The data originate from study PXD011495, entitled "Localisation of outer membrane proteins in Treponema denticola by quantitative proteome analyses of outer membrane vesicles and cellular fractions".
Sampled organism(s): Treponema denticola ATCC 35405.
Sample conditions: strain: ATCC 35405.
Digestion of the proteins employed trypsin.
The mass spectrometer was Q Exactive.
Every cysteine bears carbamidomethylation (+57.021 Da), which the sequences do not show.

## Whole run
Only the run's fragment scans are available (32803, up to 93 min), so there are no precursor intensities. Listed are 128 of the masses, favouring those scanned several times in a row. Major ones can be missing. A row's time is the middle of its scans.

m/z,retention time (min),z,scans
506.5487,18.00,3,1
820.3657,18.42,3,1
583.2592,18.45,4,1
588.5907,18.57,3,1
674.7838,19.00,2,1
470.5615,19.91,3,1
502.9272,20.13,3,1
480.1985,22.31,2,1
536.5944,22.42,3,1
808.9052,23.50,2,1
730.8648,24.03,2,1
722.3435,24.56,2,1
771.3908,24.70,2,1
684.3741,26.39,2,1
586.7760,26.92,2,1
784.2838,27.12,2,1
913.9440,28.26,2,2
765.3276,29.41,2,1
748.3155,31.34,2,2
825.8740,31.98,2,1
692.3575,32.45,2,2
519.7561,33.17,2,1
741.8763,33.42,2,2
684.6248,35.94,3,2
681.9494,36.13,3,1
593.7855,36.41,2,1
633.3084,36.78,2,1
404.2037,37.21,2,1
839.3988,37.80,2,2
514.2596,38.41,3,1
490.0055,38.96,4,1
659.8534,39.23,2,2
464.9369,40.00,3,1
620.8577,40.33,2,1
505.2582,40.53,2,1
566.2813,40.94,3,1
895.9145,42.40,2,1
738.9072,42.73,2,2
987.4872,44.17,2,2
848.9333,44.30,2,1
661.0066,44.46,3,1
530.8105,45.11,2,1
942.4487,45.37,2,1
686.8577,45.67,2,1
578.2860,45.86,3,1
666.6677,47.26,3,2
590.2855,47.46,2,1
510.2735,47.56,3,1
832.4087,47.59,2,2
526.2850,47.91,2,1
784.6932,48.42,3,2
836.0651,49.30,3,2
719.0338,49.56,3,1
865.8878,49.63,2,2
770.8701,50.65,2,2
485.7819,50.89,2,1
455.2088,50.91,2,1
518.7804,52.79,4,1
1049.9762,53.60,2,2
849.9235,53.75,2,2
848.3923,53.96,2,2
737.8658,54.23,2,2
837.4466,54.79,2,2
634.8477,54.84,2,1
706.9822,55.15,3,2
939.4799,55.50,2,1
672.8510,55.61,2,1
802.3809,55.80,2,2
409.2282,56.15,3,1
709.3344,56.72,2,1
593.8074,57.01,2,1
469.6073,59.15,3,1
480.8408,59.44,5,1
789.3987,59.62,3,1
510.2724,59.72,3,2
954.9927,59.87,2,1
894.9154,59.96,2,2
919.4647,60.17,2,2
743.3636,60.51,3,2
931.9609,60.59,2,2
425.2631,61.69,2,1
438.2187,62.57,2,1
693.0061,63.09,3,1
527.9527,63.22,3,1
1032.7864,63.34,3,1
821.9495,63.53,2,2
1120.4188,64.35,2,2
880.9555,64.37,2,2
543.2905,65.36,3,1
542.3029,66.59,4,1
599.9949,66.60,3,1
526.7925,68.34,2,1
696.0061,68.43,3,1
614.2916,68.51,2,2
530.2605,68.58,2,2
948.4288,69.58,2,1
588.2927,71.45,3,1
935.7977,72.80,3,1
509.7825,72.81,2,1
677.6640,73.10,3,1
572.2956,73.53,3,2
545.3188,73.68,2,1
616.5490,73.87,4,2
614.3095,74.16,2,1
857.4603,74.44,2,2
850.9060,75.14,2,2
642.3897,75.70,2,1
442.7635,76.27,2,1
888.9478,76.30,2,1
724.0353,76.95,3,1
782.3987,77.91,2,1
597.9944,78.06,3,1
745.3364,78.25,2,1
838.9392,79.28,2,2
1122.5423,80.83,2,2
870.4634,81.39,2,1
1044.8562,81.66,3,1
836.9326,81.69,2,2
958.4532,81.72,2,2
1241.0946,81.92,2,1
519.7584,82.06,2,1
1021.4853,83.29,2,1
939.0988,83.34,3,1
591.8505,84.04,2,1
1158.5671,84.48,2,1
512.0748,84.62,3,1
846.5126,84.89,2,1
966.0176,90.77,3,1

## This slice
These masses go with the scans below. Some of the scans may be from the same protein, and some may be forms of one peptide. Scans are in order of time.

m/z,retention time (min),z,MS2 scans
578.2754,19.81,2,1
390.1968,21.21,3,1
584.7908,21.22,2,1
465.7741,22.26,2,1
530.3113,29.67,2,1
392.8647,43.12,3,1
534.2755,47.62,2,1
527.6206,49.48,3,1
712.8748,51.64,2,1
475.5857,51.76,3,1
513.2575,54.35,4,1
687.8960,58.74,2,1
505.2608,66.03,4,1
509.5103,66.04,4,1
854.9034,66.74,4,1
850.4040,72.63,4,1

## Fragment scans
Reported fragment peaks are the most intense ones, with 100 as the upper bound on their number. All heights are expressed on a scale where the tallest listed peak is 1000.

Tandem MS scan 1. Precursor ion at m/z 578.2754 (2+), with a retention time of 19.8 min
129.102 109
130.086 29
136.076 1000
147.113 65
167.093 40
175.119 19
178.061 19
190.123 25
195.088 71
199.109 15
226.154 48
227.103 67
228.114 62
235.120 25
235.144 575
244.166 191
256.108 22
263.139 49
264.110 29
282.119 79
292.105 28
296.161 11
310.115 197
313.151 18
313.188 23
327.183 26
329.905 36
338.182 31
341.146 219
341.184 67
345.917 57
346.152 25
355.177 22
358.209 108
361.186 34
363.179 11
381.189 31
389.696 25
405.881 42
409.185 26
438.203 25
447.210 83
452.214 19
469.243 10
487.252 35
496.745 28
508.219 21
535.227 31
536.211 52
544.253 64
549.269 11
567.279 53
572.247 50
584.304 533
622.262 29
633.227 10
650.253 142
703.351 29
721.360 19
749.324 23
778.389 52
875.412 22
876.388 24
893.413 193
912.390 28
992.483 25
Fragment matches: 147.113 [y1] | 244.166 [y2] | 358.209 [y3] | 487.252 [y4] | 584.304 [y5] | 721.360 [y6] | 361.186 [y6++] | 778.389 [y7] | 389.696 [y7++] | 893.413 [y8] | 447.210 [y8++] | 992.483 [y9] | 496.745 [y9++] | 263.139 [b2] | 572.247 [b5] | 912.390 [b8] | 129.102 [y1-H2O] | 130.086 [y1-NH3] | 226.154 [y2-H2O] | 341.184 [y3-NH3] | 469.243 [y4-H2O] | 567.279 [y5-NH3] | 703.351 [y6-H2O] | 876.388 [y8-NH3] | 438.203 [y8-H2O++] | 235.144 [a2] | 544.253 [a5] | 167.093 [int(GH-CO)] | 195.088 [int(GH)] | 199.109 [int(PE-CO)] | 227.103 [int(PE)] | 235.120 [int(HP)] | 310.115 [int(N[+0.9840]GH)] | 341.146 [int(PEN)] | 409.185 [int(VN[+0.9840]GH)] | 136.076 [imm(Y)]
ID: YVN[+0.9840]GHPENPK
Chance of being right: 99%
Close rivals: nothing close

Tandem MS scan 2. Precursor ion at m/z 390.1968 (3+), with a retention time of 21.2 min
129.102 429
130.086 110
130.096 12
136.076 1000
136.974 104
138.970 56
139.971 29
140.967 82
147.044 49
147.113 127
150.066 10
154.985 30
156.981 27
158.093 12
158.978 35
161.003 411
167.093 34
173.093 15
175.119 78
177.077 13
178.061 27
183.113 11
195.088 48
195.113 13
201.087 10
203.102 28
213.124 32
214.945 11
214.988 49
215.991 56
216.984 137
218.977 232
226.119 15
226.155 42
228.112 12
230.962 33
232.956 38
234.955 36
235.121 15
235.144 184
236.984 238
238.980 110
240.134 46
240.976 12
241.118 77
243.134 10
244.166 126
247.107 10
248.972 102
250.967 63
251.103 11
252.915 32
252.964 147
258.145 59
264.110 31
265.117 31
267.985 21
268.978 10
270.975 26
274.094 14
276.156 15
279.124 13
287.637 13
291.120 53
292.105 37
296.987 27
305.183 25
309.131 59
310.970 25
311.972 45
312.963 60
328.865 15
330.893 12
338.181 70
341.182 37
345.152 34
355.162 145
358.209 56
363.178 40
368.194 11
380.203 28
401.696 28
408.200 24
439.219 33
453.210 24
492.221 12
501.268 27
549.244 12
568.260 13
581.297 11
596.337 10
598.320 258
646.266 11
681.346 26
Compared with scan 1, this peptide measures about 13.03 Da heavier. Shared peaks include scan 1's y1, y2 and y3.
Fragment matches: 147.113 [y1] | 244.166 [y2] | 358.209 [y3] | 501.268 [y4] | 598.320 [y5] | 368.194 [y6++] | 129.102 [y1-H2O] | 130.086 [y1-NH3] | 226.155 [y2-H2O] | 341.182 [y3-NH3] | 581.297 [y5-NH3] | 235.144 [a2] | 309.131 [int(NGH)] | 355.162 [int(PE[+14.0157]N)] | 408.200 [int(VNGH)] | 492.221 [int(HPE[+14.0157]N)] | 136.076 [imm(Y)]
ID: YVNGHPE[+14.0157]NPK
Chance of being right: 90%
Close rivals: nothing close

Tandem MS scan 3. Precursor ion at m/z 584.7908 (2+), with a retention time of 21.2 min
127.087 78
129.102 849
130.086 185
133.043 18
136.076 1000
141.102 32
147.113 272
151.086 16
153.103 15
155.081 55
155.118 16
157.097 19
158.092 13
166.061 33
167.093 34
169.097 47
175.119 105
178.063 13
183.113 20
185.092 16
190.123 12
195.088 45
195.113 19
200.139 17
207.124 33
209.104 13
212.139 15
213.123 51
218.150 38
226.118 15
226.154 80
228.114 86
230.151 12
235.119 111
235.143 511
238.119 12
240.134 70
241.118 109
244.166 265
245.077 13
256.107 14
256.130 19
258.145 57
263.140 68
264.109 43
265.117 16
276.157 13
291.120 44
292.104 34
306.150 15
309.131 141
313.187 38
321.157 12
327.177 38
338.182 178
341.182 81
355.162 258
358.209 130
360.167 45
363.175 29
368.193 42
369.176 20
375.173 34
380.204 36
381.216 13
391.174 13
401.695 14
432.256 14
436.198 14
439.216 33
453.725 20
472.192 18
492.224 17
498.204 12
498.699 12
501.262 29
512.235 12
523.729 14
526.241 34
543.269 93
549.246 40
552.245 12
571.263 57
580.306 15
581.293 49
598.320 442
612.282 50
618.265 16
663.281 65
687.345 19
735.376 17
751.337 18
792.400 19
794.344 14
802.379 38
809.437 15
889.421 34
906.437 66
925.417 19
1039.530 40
The same neutral mass as scan 2, in a different charge state and at about the same time. Recurring here: that scan's y1, y2, y3, y4, y5 and y6++.
Fragment matches: 147.113 [y1] | 244.166 [y2] | 358.209 [y3] | 501.262 [y4] | 598.320 [y5] | 735.376 [y6] | 368.193 [y6++] | 792.400 [y7] | 906.437 [y8] | 453.725 [y8++] | 263.140 [b2] | 571.263 [b5] | 925.417 [b8] | 129.102 [y1-H2O] | 130.086 [y1-NH3] | 226.154 [y2-H2O] | 341.182 [y3-NH3] | 580.306 [y5-H2O] | 581.293 [y5-NH3] | 889.421 [y8-NH3] | 794.344 [b7-NH3] | 235.143 [a2] | 543.269 [a5] | 167.093 [int(GH-CO)] | 195.088 [int(GH)] | 207.124 [int(HP-CO)] | 213.123 [int(PE[+14.0157]-CO)] | 235.119 [int(HP)] | 241.118 [int(PE[+14.0157])] | 309.131 [int(NGH)] | 355.162 [int(PE[+14.0157]N)] | 492.224 [int(HPE[+14.0157]N)] | 136.076 [imm(Y)]
ID: YVNGHPE[+14.0157]NPK
Chance of being right: 90%
Close rivals: nothing close

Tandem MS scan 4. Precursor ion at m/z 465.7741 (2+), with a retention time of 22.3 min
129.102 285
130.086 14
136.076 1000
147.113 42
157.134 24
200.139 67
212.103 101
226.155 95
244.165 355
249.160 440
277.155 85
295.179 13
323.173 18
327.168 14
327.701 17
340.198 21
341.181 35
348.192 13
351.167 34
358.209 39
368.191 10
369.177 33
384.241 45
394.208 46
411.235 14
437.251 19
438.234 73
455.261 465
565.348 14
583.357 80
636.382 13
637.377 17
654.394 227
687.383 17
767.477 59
Fragment matches: 147.113 [y1] | 244.165 [y2] | 358.209 [y3] | 455.261 [y4] | 583.357 [y5] | 654.394 [y6] | 327.701 [y6++] | 767.477 [y7] | 384.241 [y7++] | 277.155 [b2] | 348.192 [b3] | 687.383 [b6] | 129.102 [y1-H2O] | 130.086 [y1-NH3] | 226.155 [y2-H2O] | 340.198 [y3-H2O] | 341.181 [y3-NH3] | 437.251 [y4-H2O] | 438.234 [y4-NH3] | 249.160 [a2] | 200.139 [int(AK)] | 212.103 [int(PN)] | 411.235 [int(AKPN)] | 136.076 [imm(Y)]
ID: YLAKPNPK
Chance of being right: 99%
Close rivals: nothing close

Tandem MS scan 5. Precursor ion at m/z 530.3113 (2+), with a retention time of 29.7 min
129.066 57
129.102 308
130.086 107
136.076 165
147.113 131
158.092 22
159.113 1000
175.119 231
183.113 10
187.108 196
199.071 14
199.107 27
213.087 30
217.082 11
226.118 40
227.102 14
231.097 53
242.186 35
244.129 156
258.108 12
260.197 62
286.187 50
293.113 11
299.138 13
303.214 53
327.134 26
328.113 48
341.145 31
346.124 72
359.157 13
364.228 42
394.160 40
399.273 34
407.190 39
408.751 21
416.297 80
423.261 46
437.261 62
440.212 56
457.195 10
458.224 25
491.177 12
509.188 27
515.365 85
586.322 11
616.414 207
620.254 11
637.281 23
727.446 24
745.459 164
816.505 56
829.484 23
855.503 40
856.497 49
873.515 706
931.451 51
Fragment matches: 175.119 [y1] | 303.214 [y2] | 416.297 [y3] | 515.365 [y4] | 616.414 [y5] | 745.459 [y6] | 408.751 [y7++] | 873.515 [y8] | 437.261 [y8++] | 187.108 [b2] | 244.129 [b3] | 158.092 [y1-NH3] | 286.187 [y2-NH3] | 399.273 [y3-NH3] | 727.446 [y6-H2O] | 364.228 [y6-H2O++] | 855.503 [y8-H2O] | 226.118 [b3-H2O] | 159.113 [a2] | 129.066 [int(GA)] | 213.087 [int(ET-H2O)] | 231.097 [int(ET)] | 242.186 [int(IK)] | 258.108 [int(GAE)] | 359.157 [int(GAET)]
ID: SVGAETVIKR
Chance of being right: 99%
Close rivals: nothing close

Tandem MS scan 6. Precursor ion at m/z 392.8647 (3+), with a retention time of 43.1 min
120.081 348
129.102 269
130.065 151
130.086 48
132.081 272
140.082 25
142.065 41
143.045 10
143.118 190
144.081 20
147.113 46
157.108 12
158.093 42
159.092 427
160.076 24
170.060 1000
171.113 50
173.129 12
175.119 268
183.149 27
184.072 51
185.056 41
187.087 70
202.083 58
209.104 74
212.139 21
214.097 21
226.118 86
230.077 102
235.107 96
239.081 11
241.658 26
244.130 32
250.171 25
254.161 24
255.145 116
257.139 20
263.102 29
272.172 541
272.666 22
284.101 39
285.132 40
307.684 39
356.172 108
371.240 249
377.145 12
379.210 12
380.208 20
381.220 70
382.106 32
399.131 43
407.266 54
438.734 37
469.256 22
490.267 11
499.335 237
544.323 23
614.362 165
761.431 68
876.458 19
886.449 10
Fragment matches: 175.119 [y1] | 272.172 [y2] | 371.240 [y3] | 499.335 [y4] | 250.171 [y4++] | 614.362 [y5] | 307.684 [y5++] | 761.431 [y6] | 381.220 [y6++] | 876.458 [y7] | 438.734 [y7++] | 157.108 [y1-H2O] | 158.093 [y1-NH3] | 254.161 [y2-H2O] | 255.145 [y2-NH3] | 241.658 [y4-NH3++] | 284.101 [b2-NH3] | 399.131 [b3-NH3] | 202.083 [int(ND-CO)] | 230.077 [int(ND)] | 235.107 [int(DF-CO)] | 244.130 [int(DK)] | 263.102 [int(DF)] | 377.145 [int(NDF)] | 490.267 [int(FDKV)] | 120.081 [imm(F)] | 159.092 [imm(W)]
ID: WNDFDKVPR
Chance of being right: 99%
Close rivals: nothing close

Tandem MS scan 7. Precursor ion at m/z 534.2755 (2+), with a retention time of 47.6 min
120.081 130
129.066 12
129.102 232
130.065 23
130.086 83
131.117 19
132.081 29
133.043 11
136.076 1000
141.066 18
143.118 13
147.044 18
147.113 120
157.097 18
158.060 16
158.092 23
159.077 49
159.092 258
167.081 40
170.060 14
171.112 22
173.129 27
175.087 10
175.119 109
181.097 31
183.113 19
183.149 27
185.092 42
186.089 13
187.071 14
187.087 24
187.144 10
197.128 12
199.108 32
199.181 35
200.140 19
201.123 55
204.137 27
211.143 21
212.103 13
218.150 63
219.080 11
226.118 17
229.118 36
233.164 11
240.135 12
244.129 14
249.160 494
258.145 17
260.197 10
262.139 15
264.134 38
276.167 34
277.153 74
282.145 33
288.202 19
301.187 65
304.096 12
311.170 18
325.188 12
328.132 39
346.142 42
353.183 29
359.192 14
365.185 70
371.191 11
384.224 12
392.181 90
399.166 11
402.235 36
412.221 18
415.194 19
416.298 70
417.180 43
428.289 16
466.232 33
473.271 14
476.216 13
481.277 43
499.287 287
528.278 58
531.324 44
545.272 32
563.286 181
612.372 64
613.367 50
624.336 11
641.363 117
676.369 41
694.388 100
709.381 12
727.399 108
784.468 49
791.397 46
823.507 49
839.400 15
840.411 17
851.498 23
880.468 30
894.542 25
Fragment matches: 147.113 [y1] | 218.150 [y2] | 365.185 [y3] | 466.232 [y4] | 563.286 [y5] | 282.145 [y5++] | 676.369 [y6] | 791.397 [y7] | 277.153 [b2] | 392.181 [b3] | 129.102 [y1-H2O] | 130.086 [y1-NH3] | 200.140 [y2-H2O] | 201.123 [y2-NH3] | 301.187 [y3-CH4SO] | 402.235 [y4-CH4SO] | 499.287 [y5-CH4SO] | 545.272 [y5-H2O] | 612.372 [y6-CH4SO] | 727.399 [y7-CH4SO] | 249.160 [a2] | 171.112 [int(PT-CO)] | 181.097 [int(PT-H2O)] | 183.149 [int(LP-CO)] | 199.108 [int(PT)] | 211.143 [int(LP)] | 219.080 [int(M[+15.9949]A)] | 229.118 [int(ID)] | 328.132 [int(PTM[+15.9949]-H2O)] | 346.142 [int(PTM[+15.9949])] | 417.180 [int(PTM[+15.9949]A)] | 136.076 [imm(Y)]
ID: YIDLPTM[+15.9949]AK
Chance of being right: 99%
Close rivals: nothing close

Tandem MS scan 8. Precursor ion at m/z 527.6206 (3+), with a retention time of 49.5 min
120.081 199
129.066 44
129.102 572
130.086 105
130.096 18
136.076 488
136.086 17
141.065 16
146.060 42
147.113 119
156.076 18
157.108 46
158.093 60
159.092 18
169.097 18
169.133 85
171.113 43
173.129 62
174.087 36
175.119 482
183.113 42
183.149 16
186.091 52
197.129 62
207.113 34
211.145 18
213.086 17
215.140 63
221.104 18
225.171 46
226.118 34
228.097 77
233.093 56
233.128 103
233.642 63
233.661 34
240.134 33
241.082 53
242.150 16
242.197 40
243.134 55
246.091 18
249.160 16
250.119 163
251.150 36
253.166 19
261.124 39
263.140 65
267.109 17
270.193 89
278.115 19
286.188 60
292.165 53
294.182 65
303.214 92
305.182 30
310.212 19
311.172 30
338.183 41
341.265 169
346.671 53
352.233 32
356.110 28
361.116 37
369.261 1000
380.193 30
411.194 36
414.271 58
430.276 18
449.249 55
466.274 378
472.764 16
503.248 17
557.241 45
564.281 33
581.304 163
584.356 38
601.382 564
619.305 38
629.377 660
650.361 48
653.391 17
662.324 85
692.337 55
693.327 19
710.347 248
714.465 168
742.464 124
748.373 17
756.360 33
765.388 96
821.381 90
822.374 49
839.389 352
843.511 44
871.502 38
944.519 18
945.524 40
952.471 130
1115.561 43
Fragment matches: 175.119 [y1] | 303.214 [y2] | 466.274 [y3] | 233.642 [y3++] | 581.304 [y4] | 710.347 [y5] | 839.389 [y6] | 952.471 [y7] | 270.193 [b2] | 369.261 [b3] | 233.661 [b4++] | 629.377 [b5] | 742.464 [b6] | 871.502 [b7] | 1115.561 [b9] | 157.108 [y1-H2O] | 158.093 [y1-NH3] | 286.188 [y2-NH3] | 449.249 [y3-NH3] | 564.281 [y4-NH3] | 692.337 [y5-H2O] | 693.327 [y5-NH3] | 346.671 [y5-H2O++] | 821.381 [y6-H2O] | 411.194 [y6-H2O++] | 253.166 [b2-NH3] | 352.233 [b3-NH3] | 242.197 [a2] | 341.265 [a3] | 601.382 [a5] | 714.465 [a6] | 843.511 [a7] | 169.133 [int(VP-CO)] | 197.129 [int(VP)] | 215.140 [int(LE-CO)] | 233.128 [int(PY-CO)] | 243.134 [int(LE)] | 261.124 [int(PY)] | 292.165 [int(YK)] | 310.212 [int(LVP)] | 503.248 [int(PYLE)] | 136.076 [imm(Y)]
ID: RLVPYLEEDYKR
Chance of being right: 99%
Close rivals: nothing close

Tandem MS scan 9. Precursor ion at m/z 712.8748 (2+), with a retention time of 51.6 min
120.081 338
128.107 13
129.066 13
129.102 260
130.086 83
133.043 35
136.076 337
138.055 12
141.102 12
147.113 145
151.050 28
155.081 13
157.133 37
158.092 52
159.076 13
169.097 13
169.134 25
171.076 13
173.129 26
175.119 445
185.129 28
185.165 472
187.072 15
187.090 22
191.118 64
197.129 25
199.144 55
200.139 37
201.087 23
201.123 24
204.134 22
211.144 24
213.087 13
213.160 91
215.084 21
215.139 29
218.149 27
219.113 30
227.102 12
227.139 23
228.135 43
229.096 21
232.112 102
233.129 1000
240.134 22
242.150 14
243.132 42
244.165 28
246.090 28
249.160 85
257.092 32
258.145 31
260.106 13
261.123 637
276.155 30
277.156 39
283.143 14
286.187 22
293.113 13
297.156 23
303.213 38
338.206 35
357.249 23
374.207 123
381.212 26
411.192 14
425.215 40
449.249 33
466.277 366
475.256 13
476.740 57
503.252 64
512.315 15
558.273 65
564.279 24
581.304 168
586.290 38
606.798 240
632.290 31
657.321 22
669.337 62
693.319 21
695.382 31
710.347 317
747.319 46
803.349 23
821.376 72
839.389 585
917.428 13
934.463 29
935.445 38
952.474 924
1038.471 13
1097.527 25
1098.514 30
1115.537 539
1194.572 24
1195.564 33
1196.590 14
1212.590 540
Relative to scan 8, this peptide measures about 156.10 Da lighter. Shared peaks include scan 8's y1, y2, y3, y4, y5, y6 and y7. Moved by the same mass: scan 8's b3 to 213.160 (b2 here).
Fragment matches: 175.119 [y1] | 303.213 [y2] | 466.277 [y3] | 581.304 [y4] | 710.347 [y5] | 839.389 [y6] | 952.474 [y7] | 476.740 [y7++] | 1115.537 [y8] | 558.273 [y8++] | 1212.590 [y9] | 606.798 [y9++] | 213.160 [b2] | 158.092 [y1-NH3] | 286.187 [y2-NH3] | 449.249 [y3-NH3] | 564.279 [y4-NH3] | 693.319 [y5-NH3] | 821.376 [y6-H2O] | 411.192 [y6-H2O++] | 934.463 [y7-H2O] | 935.445 [y7-NH3] | 1097.527 [y8-H2O] | 1098.514 [y8-NH3] | 1194.572 [y9-H2O] | 1195.564 [y9-NH3] | 185.165 [a2] | 169.134 [int(VP-CO)] | 197.129 [int(VP)] | 215.139 [int(LE-CO)] | 233.129 [int(PY-CO)] | 243.132 [int(LE)] | 249.160 [int(YL-CO)] | 261.123 [int(PY)] | 277.156 [int(YL)] | 374.207 [int(PYL)] | 503.252 [int(PYLE)] | 632.290 [int(PYLEE)] | 747.319 [int(PYLEED)] | 136.076 [imm(Y)]
ID: LVPYLEEDYKR
Chance of being right: 99%
Close rivals: nothing close

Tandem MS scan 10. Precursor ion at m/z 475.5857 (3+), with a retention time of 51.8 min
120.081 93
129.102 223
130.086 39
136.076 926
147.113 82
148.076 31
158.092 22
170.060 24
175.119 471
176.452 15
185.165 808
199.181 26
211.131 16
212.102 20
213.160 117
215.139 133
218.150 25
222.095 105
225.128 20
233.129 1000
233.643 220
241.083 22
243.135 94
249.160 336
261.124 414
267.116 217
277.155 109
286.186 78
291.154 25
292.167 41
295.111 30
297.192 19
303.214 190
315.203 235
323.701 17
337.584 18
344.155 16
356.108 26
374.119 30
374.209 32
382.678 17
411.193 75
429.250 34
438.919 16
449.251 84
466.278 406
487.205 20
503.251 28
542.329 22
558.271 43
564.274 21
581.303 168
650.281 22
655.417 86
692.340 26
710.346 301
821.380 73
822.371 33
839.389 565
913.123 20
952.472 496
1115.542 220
Same neutral mass as scan 9, in a different charge state and at about the same time. Shared peaks include scan 9's y2, y3, y4, y5, y6, y7, y8 and y8++.
Fragment matches: 175.119 [y1] | 303.214 [y2] | 466.278 [y3] | 233.643 [y3++] | 581.303 [y4] | 291.154 [y4++] | 710.346 [y5] | 839.389 [y6] | 952.472 [y7] | 1115.542 [y8] | 558.271 [y8++] | 213.160 [b2] | 158.092 [y1-NH3] | 286.186 [y2-NH3] | 449.251 [y3-NH3] | 225.128 [y3-NH3++] | 564.274 [y4-NH3] | 692.340 [y5-H2O] | 821.380 [y6-H2O] | 411.193 [y6-H2O++] | 185.165 [a2] | 215.139 [int(LE-CO)] | 233.129 [int(PY-CO)] | 243.135 [int(LE)] | 249.160 [int(YL-CO)] | 261.124 [int(PY)] | 277.155 [int(YL)] | 292.167 [int(YK)] | 356.108 [int(EED-H2O)] | 374.119 [int(EED)] | 374.209 [int(PYL)] | 487.205 [int(LEED)] | 503.251 [int(PYLE)] | 136.076 [imm(Y)]
ID: LVPYLEEDYKR
Chance of being right: 99%
Close rivals: nothing close

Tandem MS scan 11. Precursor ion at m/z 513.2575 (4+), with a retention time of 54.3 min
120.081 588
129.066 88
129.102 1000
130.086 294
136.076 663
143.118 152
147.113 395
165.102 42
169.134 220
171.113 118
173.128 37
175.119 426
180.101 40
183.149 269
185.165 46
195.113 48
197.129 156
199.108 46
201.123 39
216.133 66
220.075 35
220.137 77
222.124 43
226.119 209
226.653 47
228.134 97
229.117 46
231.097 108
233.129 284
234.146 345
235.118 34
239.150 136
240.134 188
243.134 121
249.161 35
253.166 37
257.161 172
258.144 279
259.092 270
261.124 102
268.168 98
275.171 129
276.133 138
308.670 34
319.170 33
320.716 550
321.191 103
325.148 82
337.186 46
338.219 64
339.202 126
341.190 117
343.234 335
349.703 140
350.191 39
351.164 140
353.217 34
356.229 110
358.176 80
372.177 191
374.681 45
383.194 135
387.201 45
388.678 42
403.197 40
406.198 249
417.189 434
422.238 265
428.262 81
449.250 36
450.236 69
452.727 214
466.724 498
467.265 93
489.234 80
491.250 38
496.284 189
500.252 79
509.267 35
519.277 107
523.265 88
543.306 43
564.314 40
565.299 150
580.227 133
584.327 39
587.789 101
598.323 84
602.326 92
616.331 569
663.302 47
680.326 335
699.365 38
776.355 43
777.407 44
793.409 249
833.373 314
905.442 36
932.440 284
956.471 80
Fragment matches: 147.113 [y1] | 234.146 [y2] | 406.198 [y4] | 519.277 [y5] | 616.331 [y6] | 308.670 [y6++] | 580.227 [b5] | 776.355 [b7] | 388.678 [b7++] | 833.373 [b8] | 417.189 [b8++] | 932.440 [b9] | 466.724 [b9++] | 523.265 [b10++] | 587.789 [b11++] | 129.102 [y1-H2O] | 130.086 [y1-NH3] | 216.133 [y2-H2O] | 598.323 [y6-H2O] | 699.365 [y7-CH4SO] | 353.217 [int(PVGV)] | 383.194 [int(PIGD)]
ID: M[+15.9949]AHHSPVGVIELM[+15.9949]PIGDSK
Chance of being right: 98%
Close rivals: nothing close

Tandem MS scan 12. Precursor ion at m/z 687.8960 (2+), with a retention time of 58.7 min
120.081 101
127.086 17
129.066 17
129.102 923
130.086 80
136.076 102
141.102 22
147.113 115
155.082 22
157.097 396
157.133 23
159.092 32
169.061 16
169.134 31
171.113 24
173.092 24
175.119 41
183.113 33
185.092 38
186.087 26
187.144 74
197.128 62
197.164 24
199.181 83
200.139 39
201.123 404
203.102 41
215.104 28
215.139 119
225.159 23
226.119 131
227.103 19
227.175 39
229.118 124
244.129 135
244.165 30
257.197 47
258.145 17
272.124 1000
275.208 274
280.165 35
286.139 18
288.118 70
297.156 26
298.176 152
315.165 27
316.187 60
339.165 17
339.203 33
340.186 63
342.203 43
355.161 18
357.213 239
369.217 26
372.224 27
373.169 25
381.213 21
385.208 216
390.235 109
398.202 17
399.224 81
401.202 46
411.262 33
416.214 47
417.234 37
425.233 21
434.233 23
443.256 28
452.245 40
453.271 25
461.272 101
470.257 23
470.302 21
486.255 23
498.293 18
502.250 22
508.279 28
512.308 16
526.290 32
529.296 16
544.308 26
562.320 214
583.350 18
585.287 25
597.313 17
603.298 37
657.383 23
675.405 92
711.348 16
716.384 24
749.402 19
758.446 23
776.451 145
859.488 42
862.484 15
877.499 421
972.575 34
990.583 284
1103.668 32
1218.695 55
Fragment matches: 147.113 [y1] | 275.208 [y2] | 390.235 [y3] | 461.272 [y4] | 562.320 [y5] | 675.405 [y6] | 776.451 [y7] | 877.499 [y8] | 990.583 [y9] | 1103.668 [y10] | 1218.695 [y11] | 157.097 [b2] | 272.124 [b3] | 385.208 [b4] | 498.293 [b5] | 130.086 [y1-NH3] | 257.197 [y2-H2O] | 372.224 [y3-H2O] | 443.256 [y4-H2O] | 544.308 [y5-H2O] | 758.446 [y7-H2O] | 859.488 [y8-H2O] | 972.575 [y9-H2O] | 129.102 [a2] | 244.129 [a3] | 357.213 [a4] | 155.082 [int(TA-H2O)] | 173.092 [int(TA)] | 185.092 [int(TT-H2O)] | 187.144 [int(IT-CO)] | 197.128 [int(IT-H2O)] | 199.181 [int(II-CO)] | 201.123 [int(DI-CO)] | 203.102 [int(TT)] | 215.104 [int(VD)] | 215.139 [int(IT)] | 227.175 [int(II)] | 229.118 [int(DI)] | 288.118 [int(TAD)] | 298.176 [int(ITT-H2O)] | 315.165 [int(ADK)] | 316.187 [int(ITT)] | 342.203 [int(DII)] | 401.202 [int(ITAD)] | 416.214 [int(TADK)] | 417.234 [int(TTIT)]
ID: GVDIITTITADKK
Chance of being right: 99%
Close rivals: nothing close

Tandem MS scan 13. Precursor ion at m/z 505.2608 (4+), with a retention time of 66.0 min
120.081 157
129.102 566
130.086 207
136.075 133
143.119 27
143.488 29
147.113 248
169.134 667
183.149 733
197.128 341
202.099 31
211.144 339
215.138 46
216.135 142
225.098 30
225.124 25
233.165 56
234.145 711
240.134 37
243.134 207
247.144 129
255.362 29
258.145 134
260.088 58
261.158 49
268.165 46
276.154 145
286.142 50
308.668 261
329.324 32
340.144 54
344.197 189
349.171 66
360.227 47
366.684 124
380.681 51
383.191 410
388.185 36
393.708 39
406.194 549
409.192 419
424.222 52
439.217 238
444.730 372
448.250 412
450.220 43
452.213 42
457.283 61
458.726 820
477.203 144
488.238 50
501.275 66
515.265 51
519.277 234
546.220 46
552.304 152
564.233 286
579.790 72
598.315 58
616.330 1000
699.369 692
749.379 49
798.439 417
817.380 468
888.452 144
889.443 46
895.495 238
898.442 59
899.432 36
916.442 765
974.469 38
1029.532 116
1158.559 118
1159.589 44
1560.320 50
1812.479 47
Against scan 11, this peptide measures about 31.99 Da lighter. Shared peaks include scan 11's y1, y2, y4, y5, y6 and y6++.
Fragment matches: 147.113 [y1] | 234.145 [y2] | 349.171 [y3] | 406.194 [y4] | 519.277 [y5] | 616.330 [y6] | 308.668 [y6++] | 340.144 [b3] | 477.203 [b4] | 564.233 [b5] | 380.681 [b7++] | 817.380 [b8] | 409.192 [b8++] | 916.442 [b9] | 458.726 [b9++] | 1029.532 [b10] | 515.265 [b10++] | 579.790 [b11++] | 129.102 [y1-H2O] | 130.086 [y1-NH3] | 216.135 [y2-H2O] | 388.185 [y4-H2O] | 598.315 [y6-H2O] | 546.220 [b5-H2O] | 898.442 [b9-H2O] | 888.452 [a9] | 169.134 [int(PV-CO)] | 197.128 [int(PV)] | 215.138 [int(IE-CO)] | 225.098 [int(HS)] | 225.124 [int(IE-H2O)] | 243.134 [int(IE)] | 260.088 [int(GDS)] | 268.165 [int(PIG)] | 286.142 [int(IGD)] | 383.191 [int(PIGD)]
ID: MAHHSPVGVIELMPIGDSK
Chance of being right: 99%
Close rivals: nothing close
Likely also present: IPVFLYEK, charge 2, m/z 504.79; its peaks: 211.144 [b2] | 276.154 [y2] | 439.217 [y3] | 457.283 [b4] | 552.304 [y4] | 699.369 [y5] | 798.439 [y6] | 895.495 [y7]

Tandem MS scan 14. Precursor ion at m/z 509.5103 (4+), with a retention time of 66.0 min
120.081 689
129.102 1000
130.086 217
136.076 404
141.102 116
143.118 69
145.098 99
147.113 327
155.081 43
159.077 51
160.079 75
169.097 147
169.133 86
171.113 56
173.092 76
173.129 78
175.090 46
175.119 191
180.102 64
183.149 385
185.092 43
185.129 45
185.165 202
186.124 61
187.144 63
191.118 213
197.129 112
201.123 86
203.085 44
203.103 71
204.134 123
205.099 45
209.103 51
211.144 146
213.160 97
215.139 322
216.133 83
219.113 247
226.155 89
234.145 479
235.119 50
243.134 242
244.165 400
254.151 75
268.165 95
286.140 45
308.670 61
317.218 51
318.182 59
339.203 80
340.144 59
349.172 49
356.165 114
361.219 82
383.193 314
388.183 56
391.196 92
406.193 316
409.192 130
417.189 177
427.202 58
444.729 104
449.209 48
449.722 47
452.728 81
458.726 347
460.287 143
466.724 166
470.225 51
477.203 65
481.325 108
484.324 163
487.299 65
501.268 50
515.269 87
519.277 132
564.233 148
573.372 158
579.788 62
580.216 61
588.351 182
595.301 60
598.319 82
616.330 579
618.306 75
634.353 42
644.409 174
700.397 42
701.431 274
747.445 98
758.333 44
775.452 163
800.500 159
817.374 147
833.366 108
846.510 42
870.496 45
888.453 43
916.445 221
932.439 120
Fragment matches: 147.113 [y1] | 234.145 [y2] | 349.172 [y3] | 175.090 [y3++] | 406.193 [y4] | 519.277 [y5] | 616.330 [y6] | 308.670 [y6++] | 203.085 [b2] | 340.144 [b3] | 477.203 [b4] | 564.233 [b5] | 817.374 [b8] | 409.192 [b8++] | 916.445 [b9] | 458.726 [b9++] | 515.269 [b10++] | 579.788 [b11++] | 129.102 [y1-H2O] | 130.086 [y1-NH3] | 216.133 [y2-H2O] | 388.183 [y4-H2O] | 501.268 [y5-H2O] | 598.319 [y6-H2O] | 449.722 [b9-H2O++] | 449.209 [a4] | 888.453 [a9] | 254.151 [int(PVG)] | 268.165 [int(PIG)] | 286.140 [int(IGD)] | 383.193 [int(PIGD)] | 470.225 [int(PIGDS)]
ID: MAHHSPVGVIELM[+15.9949]PIGDSK at M+1
Chance of being right: 99%
Close rivals: nothing close

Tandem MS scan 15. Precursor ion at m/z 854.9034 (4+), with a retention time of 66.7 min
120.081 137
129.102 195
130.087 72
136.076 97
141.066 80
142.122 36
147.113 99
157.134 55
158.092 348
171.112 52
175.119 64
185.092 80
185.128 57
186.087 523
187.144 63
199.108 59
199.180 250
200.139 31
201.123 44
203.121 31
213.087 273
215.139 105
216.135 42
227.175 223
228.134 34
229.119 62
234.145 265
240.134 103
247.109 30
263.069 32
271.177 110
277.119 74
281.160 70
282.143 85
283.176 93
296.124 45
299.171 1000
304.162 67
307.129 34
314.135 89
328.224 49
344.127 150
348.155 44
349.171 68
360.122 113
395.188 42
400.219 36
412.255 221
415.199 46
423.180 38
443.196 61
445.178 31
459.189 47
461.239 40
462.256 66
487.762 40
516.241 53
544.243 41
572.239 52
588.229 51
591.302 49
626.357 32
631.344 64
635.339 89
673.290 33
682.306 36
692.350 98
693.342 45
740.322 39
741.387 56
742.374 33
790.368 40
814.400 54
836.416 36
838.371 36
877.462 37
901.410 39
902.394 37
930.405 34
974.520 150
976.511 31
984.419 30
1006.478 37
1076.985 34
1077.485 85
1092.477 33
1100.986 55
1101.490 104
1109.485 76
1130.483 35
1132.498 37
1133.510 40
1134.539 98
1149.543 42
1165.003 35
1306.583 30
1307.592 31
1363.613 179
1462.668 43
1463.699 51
Fragment matches: 147.113 [y1] | 234.145 [y2] | 349.171 [y3] | 462.256 [y4] | 591.302 [y5] | 692.350 [y6] | 877.462 [y8] | 974.520 [y9] | 487.762 [y9++] | 1134.539 [y10] | 1306.583 [y12] | 1363.613 [y13] | 682.306 [y13++] | 1100.986 [y21++] | 186.087 [b2] | 299.171 [b3] | 412.255 [b4] | 129.102 [y1-H2O] | 130.087 [y1-NH3] | 216.135 [y2-H2O] | 1092.477 [y21-NH3++] | 281.160 [b3-H2O] | 282.143 [b3-NH3] | 158.092 [a2] | 271.177 [a3] | 157.134 [int(AI-CO)] | 171.112 [int(AV)] | 185.092 [int(PD-CO)] | 185.128 [int(AI)] | 187.144 [int(IT-CO)] | 199.108 [int(TP)] | 199.180 [int(II-CO)] | 201.123 [int(VE-CO)] | 213.087 [int(PD)] | 215.139 [int(IT)] | 227.175 [int(II)] | 228.134 [int(AVG)] | 229.119 [int(VE)] | 247.109 [int(M[+15.9949]V)] | 263.069 [int(DM[+15.9949])] | 283.176 [int(PGK)] | 296.124 [int(TPD-H2O)] | 314.135 [int(TPD)] | 328.224 [int(IIT)] | 360.122 [int(PDM[+15.9949])] | 423.180 [int(PGMH)] | 459.189 [int(PDM[+15.9949]V)] | 588.229 [int(PDM[+15.9949]VE)] | 1101.490 [y21++ isotope] | 1307.592 [y12 isotope]
ID: NAIIITPDM[+15.9949]VEPGMHMNAVGGDCPGKTELDSK at M+3
Chance of being right: 75%
Close rivals: NAIIITPDMVEPGMHM[+15.9949]NAVGGDCPGKTELDSK at M+3, probability 10%; NAIIITPDMVEPGM[+15.9949]HMNAVGGDCPGKTELDSK at M+3, probability 5%

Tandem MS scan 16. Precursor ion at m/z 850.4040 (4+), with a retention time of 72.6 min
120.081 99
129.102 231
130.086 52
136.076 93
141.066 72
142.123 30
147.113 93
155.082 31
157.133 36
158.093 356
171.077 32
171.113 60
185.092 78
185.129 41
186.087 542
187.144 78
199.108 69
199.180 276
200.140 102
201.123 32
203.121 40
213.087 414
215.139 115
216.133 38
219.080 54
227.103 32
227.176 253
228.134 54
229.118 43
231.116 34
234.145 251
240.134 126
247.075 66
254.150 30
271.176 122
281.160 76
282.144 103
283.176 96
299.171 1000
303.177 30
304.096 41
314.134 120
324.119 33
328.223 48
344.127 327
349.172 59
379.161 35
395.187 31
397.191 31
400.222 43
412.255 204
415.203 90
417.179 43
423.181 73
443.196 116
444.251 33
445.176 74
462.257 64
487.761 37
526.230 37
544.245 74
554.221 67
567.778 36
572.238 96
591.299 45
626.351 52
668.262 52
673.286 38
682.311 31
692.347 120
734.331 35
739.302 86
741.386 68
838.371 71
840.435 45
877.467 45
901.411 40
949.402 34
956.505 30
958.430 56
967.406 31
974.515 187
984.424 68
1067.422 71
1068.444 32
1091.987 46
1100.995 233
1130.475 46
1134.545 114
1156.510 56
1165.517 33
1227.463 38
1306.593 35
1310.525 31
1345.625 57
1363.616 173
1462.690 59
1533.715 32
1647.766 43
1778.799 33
Fragment matches: 147.113 [y1] | 234.145 [y2] | 349.172 [y3] | 462.257 [y4] | 591.299 [y5] | 692.347 [y6] | 877.467 [y8] | 974.515 [y9] | 487.761 [y9++] | 1134.545 [y10] | 567.778 [y10++] | 1306.593 [y12] | 1363.616 [y13] | 682.311 [y13++] | 1462.690 [y14] | 1533.715 [y15] | 1647.766 [y16] | 1778.799 [y17] | 958.430 [y18++] | 1100.995 [y21++] | 734.331 [y21+++] | 1165.517 [y22++] | 186.087 [b2] | 299.171 [b3] | 412.255 [b4] | 129.102 [y1-H2O] | 130.086 [y1-NH3] | 216.133 [y2-H2O] | 956.505 [y9-H2O] | 1091.987 [y21-H2O++] | 1156.510 [y22-H2O++] | 281.160 [b3-H2O] | 282.144 [b3-NH3] | 158.093 [a2] | 271.176 [a3] | 155.082 [int(PG)] | 157.133 [int(AI-CO)] | 171.113 [int(AV)] | 185.092 [int(PD-CO)] | 185.129 [int(AI)] | 187.144 [int(IT-CO)] | 199.108 [int(TP)] | 199.180 [int(II-CO)] | 201.123 [int(VE-CO)] | 203.121 [int(MV-CO)] | 213.087 [int(PD)] | 215.139 [int(IT)] | 219.080 [int(DM-CO)] | 227.103 [int(EP)] | 227.176 [int(II)] | 228.134 [int(AVG)] | 229.118 [int(VE)] | 231.116 [int(MV)] | 247.075 [int(DM)] | 283.176 [int(PGK)] | 314.134 [int(TPD)] | 328.223 [int(IIT)] | 344.127 [int(PDM)] | 423.181 [int(PGMH)] | 443.196 [int(PDMV)] | 445.176 [int(TPDM)] | 554.221 [int(PGMHM)] | 572.238 [int(PDMVE)] | 626.351 [int(PGKTEL)] | 668.262 [int(PGMHMN)]
ID: NAIIITPDMVEPGMHMNAVGGDCPGKTELDSK at M+1
Chance of being right: 99%
Close rivals: nothing close

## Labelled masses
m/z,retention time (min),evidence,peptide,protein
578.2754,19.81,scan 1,YVN[+0.9840]GHPENPK,arcB
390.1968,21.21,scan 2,YVNGHPE[+14.0157]NPK,arcB
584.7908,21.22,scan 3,YVNGHPE[+14.0157]NPK,arcB
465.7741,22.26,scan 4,YLAKPNPK,arcB
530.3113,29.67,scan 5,SVGAETVIKR,arcB
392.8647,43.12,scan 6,WNDFDKVPR,arcB
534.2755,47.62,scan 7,YIDLPTM[+15.9949]AK,arcB
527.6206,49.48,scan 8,RLVPYLEEDYKR,arcB
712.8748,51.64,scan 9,LVPYLEEDYKR,arcB
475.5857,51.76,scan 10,LVPYLEEDYKR,arcB
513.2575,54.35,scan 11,M[+15.9949]AHHSPVGVIELM[+15.9949]PIGDSK,arcB
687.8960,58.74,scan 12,GVDIITTITADKK,arcB
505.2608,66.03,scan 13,MAHHSPVGVIELMPIGDSK,arcB
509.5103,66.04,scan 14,MAHHSPVGVIELM[+15.9949]PIGDSK at M+1,arcB
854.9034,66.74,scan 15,NAIIITPDM[+15.9949]VEPGMHMNAVGGDCPGKTELDSK at M+3 (site uncertain),arcB
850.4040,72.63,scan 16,NAIIITPDMVEPGMHMNAVGGDCPGKTELDSK at M+1,arcB

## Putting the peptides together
- Scans 1, 2, 3, 4, 5, 6, 7, 8, 9, 10, 11, 12, 13, 14, 15 and 16: 10 peptides of Ornithine cyclodeaminase (arcB, Q73J22). These scans cover residues 6-14, 18-66, 72-81, 125-132 and 196-240 of its 339 residues.